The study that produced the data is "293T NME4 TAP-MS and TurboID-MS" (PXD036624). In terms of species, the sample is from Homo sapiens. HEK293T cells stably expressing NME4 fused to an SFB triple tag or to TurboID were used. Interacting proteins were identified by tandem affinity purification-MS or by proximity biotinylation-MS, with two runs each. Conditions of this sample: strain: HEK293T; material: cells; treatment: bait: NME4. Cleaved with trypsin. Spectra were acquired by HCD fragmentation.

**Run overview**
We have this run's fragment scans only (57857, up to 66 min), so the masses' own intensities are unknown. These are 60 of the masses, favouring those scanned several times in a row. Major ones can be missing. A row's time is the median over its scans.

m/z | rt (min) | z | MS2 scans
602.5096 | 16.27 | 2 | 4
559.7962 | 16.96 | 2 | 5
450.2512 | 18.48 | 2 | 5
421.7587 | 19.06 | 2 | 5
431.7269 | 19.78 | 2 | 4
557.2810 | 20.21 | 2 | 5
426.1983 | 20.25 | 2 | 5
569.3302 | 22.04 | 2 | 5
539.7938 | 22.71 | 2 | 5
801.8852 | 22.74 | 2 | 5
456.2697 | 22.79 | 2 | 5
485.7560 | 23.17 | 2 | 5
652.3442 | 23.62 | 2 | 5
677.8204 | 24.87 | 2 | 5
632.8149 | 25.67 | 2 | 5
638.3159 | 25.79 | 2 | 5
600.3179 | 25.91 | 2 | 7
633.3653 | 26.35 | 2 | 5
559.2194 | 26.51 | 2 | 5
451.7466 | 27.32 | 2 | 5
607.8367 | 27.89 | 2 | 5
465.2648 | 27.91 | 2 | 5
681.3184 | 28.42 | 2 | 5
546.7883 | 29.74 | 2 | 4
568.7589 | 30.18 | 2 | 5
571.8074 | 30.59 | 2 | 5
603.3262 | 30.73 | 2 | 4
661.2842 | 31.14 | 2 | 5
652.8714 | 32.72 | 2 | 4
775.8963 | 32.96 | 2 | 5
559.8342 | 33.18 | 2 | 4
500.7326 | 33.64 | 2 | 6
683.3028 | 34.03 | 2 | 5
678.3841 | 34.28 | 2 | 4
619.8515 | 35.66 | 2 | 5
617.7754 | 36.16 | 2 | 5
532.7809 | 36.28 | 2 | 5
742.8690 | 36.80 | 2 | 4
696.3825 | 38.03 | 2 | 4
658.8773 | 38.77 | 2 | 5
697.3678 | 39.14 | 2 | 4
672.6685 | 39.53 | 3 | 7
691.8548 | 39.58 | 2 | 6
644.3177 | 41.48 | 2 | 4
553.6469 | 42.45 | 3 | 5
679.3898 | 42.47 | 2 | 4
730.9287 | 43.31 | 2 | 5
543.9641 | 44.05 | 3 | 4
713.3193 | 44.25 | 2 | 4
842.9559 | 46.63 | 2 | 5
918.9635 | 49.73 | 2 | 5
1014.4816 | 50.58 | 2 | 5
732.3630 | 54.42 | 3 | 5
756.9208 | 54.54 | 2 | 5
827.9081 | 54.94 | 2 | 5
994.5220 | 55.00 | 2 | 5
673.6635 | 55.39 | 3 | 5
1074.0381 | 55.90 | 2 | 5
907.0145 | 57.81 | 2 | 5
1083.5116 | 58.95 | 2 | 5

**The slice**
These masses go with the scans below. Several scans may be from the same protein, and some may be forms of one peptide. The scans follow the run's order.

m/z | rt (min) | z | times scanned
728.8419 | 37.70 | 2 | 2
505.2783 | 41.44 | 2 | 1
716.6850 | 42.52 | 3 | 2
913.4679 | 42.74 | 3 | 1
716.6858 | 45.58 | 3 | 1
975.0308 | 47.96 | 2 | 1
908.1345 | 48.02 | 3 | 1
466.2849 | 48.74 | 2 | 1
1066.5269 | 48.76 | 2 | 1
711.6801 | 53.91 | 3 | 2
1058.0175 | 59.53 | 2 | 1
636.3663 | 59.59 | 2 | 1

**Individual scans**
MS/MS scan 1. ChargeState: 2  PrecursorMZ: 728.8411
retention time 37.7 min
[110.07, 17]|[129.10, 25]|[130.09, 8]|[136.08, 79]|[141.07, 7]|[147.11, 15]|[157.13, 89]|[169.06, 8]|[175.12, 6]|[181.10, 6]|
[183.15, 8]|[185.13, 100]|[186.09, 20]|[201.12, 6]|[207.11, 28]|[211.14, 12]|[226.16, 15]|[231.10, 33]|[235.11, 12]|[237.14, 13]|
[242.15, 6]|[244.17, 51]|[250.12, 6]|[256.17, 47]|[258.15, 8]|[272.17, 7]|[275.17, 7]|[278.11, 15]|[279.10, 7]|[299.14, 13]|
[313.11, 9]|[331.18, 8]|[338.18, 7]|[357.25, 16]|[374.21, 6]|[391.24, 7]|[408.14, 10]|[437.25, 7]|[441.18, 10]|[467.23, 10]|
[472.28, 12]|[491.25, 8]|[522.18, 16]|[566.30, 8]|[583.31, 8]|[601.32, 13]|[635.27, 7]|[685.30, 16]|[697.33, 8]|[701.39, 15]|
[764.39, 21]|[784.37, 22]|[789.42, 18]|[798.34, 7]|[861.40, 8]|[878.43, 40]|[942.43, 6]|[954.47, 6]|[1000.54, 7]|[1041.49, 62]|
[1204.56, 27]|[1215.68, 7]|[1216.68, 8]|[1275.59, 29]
Best hit: ANSGLSMESIHVPD
Assignment confidence: very low
Fragment annotation:
231.10: y2 +PD
467.23: y4 +HV
186.09: b2 +AN
169.06: b2-NH3
313.11: b4-NH3
110.07: imm(H)

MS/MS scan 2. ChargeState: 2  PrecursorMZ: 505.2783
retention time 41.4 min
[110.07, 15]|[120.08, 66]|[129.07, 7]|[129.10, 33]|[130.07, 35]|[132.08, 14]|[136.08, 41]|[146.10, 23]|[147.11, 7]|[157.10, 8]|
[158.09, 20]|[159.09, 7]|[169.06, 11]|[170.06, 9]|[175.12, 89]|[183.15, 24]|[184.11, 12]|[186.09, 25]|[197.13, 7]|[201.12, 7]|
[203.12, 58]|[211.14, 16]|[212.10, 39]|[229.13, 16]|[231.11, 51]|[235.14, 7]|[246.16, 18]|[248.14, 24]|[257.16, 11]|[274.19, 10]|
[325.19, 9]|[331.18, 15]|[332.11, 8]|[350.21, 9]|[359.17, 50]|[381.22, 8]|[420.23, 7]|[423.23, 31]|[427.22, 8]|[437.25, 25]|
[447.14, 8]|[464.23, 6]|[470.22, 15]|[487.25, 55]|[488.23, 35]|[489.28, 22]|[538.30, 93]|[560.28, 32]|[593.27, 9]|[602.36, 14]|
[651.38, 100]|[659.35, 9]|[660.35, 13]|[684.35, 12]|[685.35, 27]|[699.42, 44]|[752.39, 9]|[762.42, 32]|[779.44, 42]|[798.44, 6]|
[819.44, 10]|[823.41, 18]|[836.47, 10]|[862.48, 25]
Best hit: [Delta:H(2)C(2)]-FGQLTYVR
Assignment confidence: high
Fragment annotation:
175.12: y1 +R
274.19: y2 +V
437.25: y3 +Y
538.30: y4 +T
651.38: y5 +L
779.44: y6 +Q
836.47: y7 +G
231.11: b2 +[Delta:H(2)C(2)]-FG
359.17: b3 +Q
158.09: y1-NH3
257.16: y2-NH3
420.23: y3-NH3
762.42: y6-NH3
381.22: y6-H2O 2+
819.44: y7-NH3
146.10: a1
203.12: a2
331.18: a3
186.09: internal-GQ
120.08: imm(F)
136.08: imm(Y)

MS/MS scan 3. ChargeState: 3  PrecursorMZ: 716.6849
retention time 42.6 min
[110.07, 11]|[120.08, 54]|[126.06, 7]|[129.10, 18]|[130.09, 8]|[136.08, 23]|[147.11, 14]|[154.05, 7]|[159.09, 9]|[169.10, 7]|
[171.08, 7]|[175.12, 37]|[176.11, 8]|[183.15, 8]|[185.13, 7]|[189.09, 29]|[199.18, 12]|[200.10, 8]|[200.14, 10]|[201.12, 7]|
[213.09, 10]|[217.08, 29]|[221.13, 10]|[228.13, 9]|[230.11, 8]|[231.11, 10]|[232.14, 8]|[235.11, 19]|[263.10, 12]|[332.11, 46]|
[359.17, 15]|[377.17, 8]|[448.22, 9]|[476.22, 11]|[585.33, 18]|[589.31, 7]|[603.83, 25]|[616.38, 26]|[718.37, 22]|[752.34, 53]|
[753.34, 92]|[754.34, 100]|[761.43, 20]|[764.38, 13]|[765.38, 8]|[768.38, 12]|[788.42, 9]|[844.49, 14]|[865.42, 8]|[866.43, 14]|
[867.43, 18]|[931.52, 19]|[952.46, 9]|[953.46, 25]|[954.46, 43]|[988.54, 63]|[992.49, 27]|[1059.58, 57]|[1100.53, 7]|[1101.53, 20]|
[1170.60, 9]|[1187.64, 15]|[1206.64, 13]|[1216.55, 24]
Best hit: LNHNAAFM[Oxidation]QIPMGLEGNFK
Assignment confidence: high
Fragment annotation:
147.11: y1 +K
448.22: y8 2+
992.49: y9 +P
228.13: b2 +LN
768.38: b7
129.10: y1-H2O
130.09: y1-NH3
231.11: b4-H2O 2+
200.14: a2
110.07: imm(H)
120.08: imm(F)
Probable second peptide in the scan: SEDFSLPAYMDR [z=2] - y1 175.12, b2 217.08, b3 332.11, y6 752.34, y7 865.42, y8 952.46

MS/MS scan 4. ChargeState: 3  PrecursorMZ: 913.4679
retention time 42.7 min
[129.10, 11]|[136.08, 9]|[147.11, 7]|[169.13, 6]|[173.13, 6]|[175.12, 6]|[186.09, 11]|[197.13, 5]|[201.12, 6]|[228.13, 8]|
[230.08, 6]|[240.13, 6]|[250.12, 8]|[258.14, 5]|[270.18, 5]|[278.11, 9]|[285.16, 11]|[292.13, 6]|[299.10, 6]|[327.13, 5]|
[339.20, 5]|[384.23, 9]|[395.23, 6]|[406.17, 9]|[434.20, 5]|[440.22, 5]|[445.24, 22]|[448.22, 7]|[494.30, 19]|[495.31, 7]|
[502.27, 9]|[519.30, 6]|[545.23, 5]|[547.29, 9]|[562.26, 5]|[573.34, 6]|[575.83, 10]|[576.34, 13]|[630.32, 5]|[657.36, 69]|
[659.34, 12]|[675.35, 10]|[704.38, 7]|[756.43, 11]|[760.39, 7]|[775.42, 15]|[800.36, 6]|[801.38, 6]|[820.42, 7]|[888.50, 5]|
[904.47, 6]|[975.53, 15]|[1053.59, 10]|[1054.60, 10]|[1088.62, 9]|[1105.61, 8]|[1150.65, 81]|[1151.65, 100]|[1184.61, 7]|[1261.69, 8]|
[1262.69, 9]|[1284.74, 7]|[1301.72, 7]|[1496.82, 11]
Best hit: ANSGLSM[Oxidation]ESIHVPDPVISIAMKPSNK
Assignment confidence: high
Fragment annotation:
147.11: y1 +K
445.24: y4 +PSN
573.34: y5 +K
704.38: y6 +M
775.42: y7 +A
888.50: y8 +I
975.53: y9 +S
1088.62: y10 +I
1284.74: y12 +PV
1496.82: y14 +PD
186.09: b2 +AN
129.10: y1-H2O

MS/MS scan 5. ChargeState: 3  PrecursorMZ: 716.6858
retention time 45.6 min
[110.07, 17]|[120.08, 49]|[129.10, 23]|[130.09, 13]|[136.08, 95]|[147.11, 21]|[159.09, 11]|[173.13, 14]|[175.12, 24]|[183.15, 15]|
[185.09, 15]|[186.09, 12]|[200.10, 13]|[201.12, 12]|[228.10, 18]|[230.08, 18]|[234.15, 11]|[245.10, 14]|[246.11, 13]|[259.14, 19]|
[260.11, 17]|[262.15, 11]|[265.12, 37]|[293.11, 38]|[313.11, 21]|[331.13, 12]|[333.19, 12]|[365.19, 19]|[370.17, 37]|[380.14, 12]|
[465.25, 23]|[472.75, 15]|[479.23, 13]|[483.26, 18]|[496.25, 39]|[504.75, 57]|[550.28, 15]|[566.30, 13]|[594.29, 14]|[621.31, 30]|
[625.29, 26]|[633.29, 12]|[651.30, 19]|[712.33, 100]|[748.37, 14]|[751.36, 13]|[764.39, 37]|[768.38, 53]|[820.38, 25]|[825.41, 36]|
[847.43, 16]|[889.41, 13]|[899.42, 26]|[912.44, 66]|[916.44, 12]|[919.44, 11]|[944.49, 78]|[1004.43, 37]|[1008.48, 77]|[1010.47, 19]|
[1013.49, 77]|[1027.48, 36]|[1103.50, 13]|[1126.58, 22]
Best hit: LNHNAAFMQIPM[Oxidation]GLEGNFK
Assignment confidence: very high
Fragment annotation:
147.11: y1 +K
465.25: y4 +GNF
594.29: y5 +E
764.39: y7 +GL
1008.48: y9 +PM[Oxidation]
504.75: y9 2+
479.23: b4
550.28: b5 +A
621.31: b6 +A
768.38: b7 +F
899.42: b8 +M
1027.48: b9 +Q
129.10: y1-H2O
130.09: y1-NH3
847.43: y8-CH4SO
944.49: y9-CH4SO
472.75: y9-CH4SO 2+
751.36: b7-NH3
110.07: imm(H)
120.08: imm(F)

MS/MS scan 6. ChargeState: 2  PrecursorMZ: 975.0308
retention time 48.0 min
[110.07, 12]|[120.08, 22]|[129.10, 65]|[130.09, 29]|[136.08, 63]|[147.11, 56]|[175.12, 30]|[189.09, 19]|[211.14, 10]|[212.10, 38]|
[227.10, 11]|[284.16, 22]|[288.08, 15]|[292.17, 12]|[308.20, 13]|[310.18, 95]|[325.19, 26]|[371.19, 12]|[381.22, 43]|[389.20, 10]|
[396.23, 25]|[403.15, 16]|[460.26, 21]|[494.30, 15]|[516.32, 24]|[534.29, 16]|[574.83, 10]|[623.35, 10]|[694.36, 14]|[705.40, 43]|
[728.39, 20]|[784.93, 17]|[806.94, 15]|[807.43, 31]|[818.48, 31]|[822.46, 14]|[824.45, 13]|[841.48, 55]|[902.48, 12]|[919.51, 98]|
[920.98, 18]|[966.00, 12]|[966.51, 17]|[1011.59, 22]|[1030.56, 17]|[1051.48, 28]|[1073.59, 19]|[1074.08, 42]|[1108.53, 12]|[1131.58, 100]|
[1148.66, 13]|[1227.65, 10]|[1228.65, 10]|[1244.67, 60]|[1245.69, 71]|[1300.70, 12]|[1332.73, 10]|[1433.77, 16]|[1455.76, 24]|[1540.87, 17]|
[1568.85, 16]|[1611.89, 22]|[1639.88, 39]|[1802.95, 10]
Best hit: TSLSFLNRPDLPNLAYK
Assignment confidence: very high
Fragment annotation:
147.11: y1 +K
310.18: y2 +Y
381.22: y3 +A
494.30: y4 +L
705.40: y6 +PN
818.48: y7 +L
1030.56: y9 +PD
1300.70: y11 +NR
824.45: y14 2+ +SFL
189.09: b2 +TS
389.20: b4 +LS
919.51: b8
460.26: b8 2+
1131.58: b10 +PD
1244.67: b11 +L
1455.76: b13 +PN
728.39: b13 2+
1568.85: b14 +L
784.93: b14 2+
1639.88: b15 +A
1802.95: b16 +Y
129.10: y1-H2O
130.09: y1-NH3
292.17: y2-H2O
284.16: b3-H2O
371.19: b4-H2O
902.48: b8-NH3
1611.89: a15
966.51: prec-NH3 2+
211.14: internal-LP
212.10: internal-PN
325.19: internal-LPN
396.23: internal-PNLA
120.08: imm(F)
136.08: imm(Y)
Probable second peptide in the scan: GTEDITSPHGIPLDLLDR [z=2] - y1 175.12, b4 403.15, y4 516.32, y7 841.48, y9 1011.59, b11 1108.53, y12 1332.73, y13 1433.77

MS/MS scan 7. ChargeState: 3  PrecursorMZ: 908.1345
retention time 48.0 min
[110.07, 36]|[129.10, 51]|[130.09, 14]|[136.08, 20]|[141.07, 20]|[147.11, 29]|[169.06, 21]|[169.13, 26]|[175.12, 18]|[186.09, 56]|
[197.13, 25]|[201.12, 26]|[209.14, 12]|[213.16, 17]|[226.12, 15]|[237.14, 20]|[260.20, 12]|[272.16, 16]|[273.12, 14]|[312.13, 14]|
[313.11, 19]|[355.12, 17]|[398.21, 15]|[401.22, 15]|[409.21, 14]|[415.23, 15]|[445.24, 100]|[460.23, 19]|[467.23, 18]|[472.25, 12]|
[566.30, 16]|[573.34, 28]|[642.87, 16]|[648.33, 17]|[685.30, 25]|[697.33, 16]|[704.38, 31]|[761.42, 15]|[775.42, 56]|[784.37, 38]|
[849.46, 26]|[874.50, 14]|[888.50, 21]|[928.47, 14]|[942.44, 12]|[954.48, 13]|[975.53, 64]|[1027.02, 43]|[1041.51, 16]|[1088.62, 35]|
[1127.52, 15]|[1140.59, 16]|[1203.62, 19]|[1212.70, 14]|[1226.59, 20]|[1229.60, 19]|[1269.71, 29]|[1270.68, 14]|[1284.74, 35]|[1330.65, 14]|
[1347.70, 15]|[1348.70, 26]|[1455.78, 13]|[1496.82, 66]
Compared with scan 4, this peptide measures about 16.00 Da lighter. Recurring here: scan 4's y5, y6, y7, y8, y9, y10, y12 and y14.
Best hit: ANSGLSMESIHVPDPVISIAMKPSNK
Assignment confidence: very high
Fragment annotation:
147.11: y1 +K
445.24: y4 +PSN
573.34: y5 +K
704.38: y6 +M
775.42: y7 +A
888.50: y8 +I
975.53: y9 +S
1088.62: y10 +I
1284.74: y12 +PV
642.87: y12 2+
1496.82: y14 +PD
1140.59: y21 2+
186.09: b2 +AN
273.12: b3 +S
1127.52: b11
1226.59: b12 +V
129.10: y1-H2O
130.09: y1-NH3
169.06: b2-NH3
313.11: b4-NH3
169.13: internal-VP-CO
197.13: internal-VP
201.12: internal-LS
209.14: internal-HV-CO
213.16: internal-VI
237.14: internal-HV
272.16: internal-SIA
409.21: internal-VPDP
467.23: internal-ESIH
110.07: imm(H)

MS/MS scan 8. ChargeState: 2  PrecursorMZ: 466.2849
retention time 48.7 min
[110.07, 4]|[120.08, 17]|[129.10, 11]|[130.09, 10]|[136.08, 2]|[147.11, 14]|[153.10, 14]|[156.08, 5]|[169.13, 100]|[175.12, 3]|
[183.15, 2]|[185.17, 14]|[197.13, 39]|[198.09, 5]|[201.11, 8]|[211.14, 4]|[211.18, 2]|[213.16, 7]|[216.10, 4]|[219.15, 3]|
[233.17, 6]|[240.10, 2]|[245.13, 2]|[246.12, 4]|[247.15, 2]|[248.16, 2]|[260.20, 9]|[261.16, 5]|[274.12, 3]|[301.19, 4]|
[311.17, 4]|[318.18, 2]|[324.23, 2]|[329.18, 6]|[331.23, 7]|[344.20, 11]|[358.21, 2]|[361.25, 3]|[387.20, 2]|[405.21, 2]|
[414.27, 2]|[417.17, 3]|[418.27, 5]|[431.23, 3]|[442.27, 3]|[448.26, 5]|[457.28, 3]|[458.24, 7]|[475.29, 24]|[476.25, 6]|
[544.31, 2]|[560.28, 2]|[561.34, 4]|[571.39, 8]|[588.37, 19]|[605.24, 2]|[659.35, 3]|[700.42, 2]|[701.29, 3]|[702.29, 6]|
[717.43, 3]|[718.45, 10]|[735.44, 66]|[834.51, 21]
Best hit: PVFLGSALK
Assignment confidence: very high
Fragment annotation:
147.11: y1 +K
260.20: y2 +L
331.23: y3 +A
418.27: y4 +S
475.29: y5 +G
588.37: y6 +L
735.44: y7 +F
834.51: y8 +V
197.13: b2 +PV
344.20: b3 +F
457.28: b4 +L
129.10: y1-H2O
130.09: y1-NH3
717.43: y7-H2O
169.13: a2
198.09: internal-GSA-H2O
216.10: internal-GSA
219.15: internal-VF-CO
233.17: internal-FL-CO
247.15: internal-VF
261.16: internal-FL
318.18: internal-FLG
329.18: internal-LGSA
405.21: internal-FLGS
120.08: imm(F)

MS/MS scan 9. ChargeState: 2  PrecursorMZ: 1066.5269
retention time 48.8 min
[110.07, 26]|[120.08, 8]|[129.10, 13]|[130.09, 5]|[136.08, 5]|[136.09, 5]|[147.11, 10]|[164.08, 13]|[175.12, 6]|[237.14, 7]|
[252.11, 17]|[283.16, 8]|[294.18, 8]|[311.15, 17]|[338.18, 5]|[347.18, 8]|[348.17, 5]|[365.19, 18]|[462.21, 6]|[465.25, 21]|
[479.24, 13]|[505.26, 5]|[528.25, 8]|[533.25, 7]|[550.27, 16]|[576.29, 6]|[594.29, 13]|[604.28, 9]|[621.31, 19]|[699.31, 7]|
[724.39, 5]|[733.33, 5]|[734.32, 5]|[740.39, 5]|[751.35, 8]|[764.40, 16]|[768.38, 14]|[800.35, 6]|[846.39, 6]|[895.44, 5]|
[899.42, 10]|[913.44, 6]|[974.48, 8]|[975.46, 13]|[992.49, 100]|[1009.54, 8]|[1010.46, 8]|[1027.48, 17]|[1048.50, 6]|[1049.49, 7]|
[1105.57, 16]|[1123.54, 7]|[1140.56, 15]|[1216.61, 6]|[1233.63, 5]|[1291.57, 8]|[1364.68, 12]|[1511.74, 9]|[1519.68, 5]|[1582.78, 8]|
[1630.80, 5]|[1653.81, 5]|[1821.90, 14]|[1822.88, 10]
Against scan 3, this peptide measures about 15.99 Da lighter. Shared peaks include that scan's b7, y1 and y9.
Best hit: LNHNAAFMQIPMGLEGNFK
Assignment confidence: very high
Fragment annotation:
147.11: y1 +K
294.18: y2 +F
465.25: y4 +GN
594.29: y5 +E
764.40: y7 +GL
895.44: y8 +M
992.49: y9 +P
1105.57: y10 +I
1233.63: y11 +Q
1364.68: y12 +M
1511.74: y13 +F
1582.78: y14 +A
1653.81: y15 +A
365.19: b3 +LNH
479.24: b4 +N
550.27: b5 +A
621.31: b6 +A
768.38: b7 +F
899.42: b8 +M
1027.48: b9 +Q
1140.56: b10 +I
129.10: y1-H2O
130.09: y1-NH3
974.48: y9-H2O
975.46: y9-NH3
1216.61: y11-NH3
347.18: b3-H2O
348.17: b3-NH3
462.21: b4-NH3
533.25: b5-NH3
604.28: b6-NH3
751.35: b7-NH3
1010.46: b9-NH3
1123.54: b10-NH3
740.39: a7
252.11: internal-NH
528.25: internal-PMGLE
110.07: imm(H)
120.08: imm(F)

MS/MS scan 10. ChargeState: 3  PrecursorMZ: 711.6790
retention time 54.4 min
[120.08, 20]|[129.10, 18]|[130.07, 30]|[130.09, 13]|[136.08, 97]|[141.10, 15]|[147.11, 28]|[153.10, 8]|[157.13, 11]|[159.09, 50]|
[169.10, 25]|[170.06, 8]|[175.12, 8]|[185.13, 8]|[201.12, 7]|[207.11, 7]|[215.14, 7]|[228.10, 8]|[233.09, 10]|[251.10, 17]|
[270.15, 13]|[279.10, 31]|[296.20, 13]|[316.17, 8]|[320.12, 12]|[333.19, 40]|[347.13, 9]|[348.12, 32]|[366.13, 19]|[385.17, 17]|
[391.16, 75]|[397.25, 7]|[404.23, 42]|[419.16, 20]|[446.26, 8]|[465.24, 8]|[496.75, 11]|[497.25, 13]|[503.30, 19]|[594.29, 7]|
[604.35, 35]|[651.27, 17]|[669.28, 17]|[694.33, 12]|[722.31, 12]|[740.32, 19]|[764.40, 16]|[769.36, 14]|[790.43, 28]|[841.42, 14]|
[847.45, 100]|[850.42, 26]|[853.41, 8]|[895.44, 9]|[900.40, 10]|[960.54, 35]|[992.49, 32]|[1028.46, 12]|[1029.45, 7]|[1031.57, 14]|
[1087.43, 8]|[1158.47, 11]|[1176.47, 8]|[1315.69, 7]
Best hit: LNHN[Deamidated]AAFMQIPMGLEGNFK
Assignment confidence: low
Could also be: LN[Deamidated]HNAAFMQIPMGLEGNFK, low
These differ only in where the modification sits.
Fragment annotation, assuming the first:
147.11: y1 +K
465.24: y4 +GNF
594.29: y5 +E
764.40: y7 +GL
895.44: y8 +M
992.49: y9 +P
496.75: y9 2+
769.36: b7
900.40: b8 +M
1028.46: b9 +Q
129.10: y1-H2O
130.09: y1-NH3
120.08: imm(F)
497.25: y9 2+ iso1

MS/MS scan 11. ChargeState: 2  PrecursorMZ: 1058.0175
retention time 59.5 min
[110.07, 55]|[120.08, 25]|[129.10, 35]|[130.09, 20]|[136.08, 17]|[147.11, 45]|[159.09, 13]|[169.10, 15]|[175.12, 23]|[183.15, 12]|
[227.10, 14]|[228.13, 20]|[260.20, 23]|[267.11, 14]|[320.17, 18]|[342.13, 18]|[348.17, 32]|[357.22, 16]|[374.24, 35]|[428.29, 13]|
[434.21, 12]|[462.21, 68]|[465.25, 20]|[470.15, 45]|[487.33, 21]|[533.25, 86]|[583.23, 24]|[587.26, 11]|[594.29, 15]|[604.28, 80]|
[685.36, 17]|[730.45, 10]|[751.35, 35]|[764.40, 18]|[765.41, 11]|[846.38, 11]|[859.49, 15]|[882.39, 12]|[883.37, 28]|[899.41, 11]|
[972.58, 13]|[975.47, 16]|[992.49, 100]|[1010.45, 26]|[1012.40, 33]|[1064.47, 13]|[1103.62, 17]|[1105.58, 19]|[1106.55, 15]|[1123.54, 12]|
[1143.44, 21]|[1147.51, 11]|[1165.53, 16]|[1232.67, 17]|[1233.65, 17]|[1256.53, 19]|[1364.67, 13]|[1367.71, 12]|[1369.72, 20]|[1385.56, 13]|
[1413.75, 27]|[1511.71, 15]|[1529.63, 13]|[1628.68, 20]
Best hit: LN[Ammonia-loss]HNAAFMQIPMGLEGNFK
Assignment confidence: low
Could also be: LNHN[Ammonia-loss]AAFMQIPMGLEGNFK, very low
These differ only in where the modification sits.
Fragment annotation, assuming the first:
147.11: y1 +K
465.25: y4 +GNF
594.29: y5 +E
764.40: y7 +GL
992.49: y9 +PM
1105.58: y10 +I
1364.67: y12 +MQ
348.17: b3 +LN[Ammonia-loss]H
462.21: b4 +N
533.25: b5 +A
604.28: b6 +A
751.35: b7 +F
882.39: b8 +M
1010.45: b9 +Q
1123.54: b10 +I
129.10: y1-H2O
130.09: y1-NH3
975.47: y9-NH3
587.26: b6-NH3
320.17: a3
434.21: a4
110.07: imm(H)
120.08: imm(F)

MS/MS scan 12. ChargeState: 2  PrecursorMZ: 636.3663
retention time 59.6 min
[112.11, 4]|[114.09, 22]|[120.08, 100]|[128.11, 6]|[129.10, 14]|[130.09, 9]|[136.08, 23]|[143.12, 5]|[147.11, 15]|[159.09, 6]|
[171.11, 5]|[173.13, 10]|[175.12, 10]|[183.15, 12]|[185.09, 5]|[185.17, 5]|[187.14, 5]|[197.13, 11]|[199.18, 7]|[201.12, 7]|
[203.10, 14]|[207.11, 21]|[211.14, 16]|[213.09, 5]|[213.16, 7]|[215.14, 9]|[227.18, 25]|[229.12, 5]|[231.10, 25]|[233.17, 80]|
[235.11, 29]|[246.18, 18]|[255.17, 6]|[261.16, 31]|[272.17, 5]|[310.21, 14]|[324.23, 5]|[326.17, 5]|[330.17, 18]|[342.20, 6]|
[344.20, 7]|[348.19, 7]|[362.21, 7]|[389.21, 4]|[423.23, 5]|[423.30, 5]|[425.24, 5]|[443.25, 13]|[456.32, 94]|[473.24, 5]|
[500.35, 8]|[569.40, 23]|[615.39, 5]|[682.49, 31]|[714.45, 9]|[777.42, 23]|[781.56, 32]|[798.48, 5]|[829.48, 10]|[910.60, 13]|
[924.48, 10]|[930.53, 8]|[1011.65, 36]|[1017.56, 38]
Best hit: [Acetyl]-VLSTDVDVILR
Assignment confidence: moderate
Fragment annotation:
175.12: y1 +R
500.35: y4 +VIL
615.39: y5 +D
714.45: y6 +V
829.48: y7 +D
930.53: y8 +T
1017.56: y9 +S
255.17: b2 +[Acetyl]-VL
342.20: b3 +S
443.25: b4 +T
425.24: b4-H2O
114.09: a1
227.18: a2

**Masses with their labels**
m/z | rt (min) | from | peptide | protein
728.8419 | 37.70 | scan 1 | ANSGLSMESIHVPD (only a guess) | GFM1, if the peptide is right
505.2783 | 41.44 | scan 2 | [Delta:H(2)C(2)]-FGQLTYVR | GFM1
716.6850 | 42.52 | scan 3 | LNHNAAFM[Oxidation]QIPMGLEGNFK | GFM1
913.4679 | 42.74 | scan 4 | ANSGLSM[Oxidation]ESIHVPDPVISIAMKPSNK | GFM1
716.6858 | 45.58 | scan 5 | LNHNAAFMQIPM[Oxidation]GLEGNFK | GFM1
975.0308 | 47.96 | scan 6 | TSLSFLNRPDLPNLAYK | ABHD10
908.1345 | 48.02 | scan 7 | ANSGLSMESIHVPDPVISIAMKPSNK | GFM1
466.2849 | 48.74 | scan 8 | PVFLGSALK | GFM1
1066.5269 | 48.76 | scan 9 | LNHNAAFMQIPMGLEGNFK | GFM1
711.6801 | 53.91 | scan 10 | LNHN[Deamidated]AAFMQIPMGLEGNFK (site uncertain) | GFM1
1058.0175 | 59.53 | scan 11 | LN[Ammonia-loss]HNAAFMQIPMGLEGNFK (only a guess) | GFM1, if the peptide is right
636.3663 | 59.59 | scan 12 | [Acetyl]-VLSTDVDVILR (uncertain) | ABHD10, if the peptide is right

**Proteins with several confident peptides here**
- Scans 2, 3, 4, 5, 7, 8, 9 and 10: 4 peptides of Elongation factor G, mitochondrial (GFM1, Q96RP9). These scans cover residues 194-212, 294-302, 365-372 and 435-460 of its 751 residues. Scans 1 and 11 may belong here too.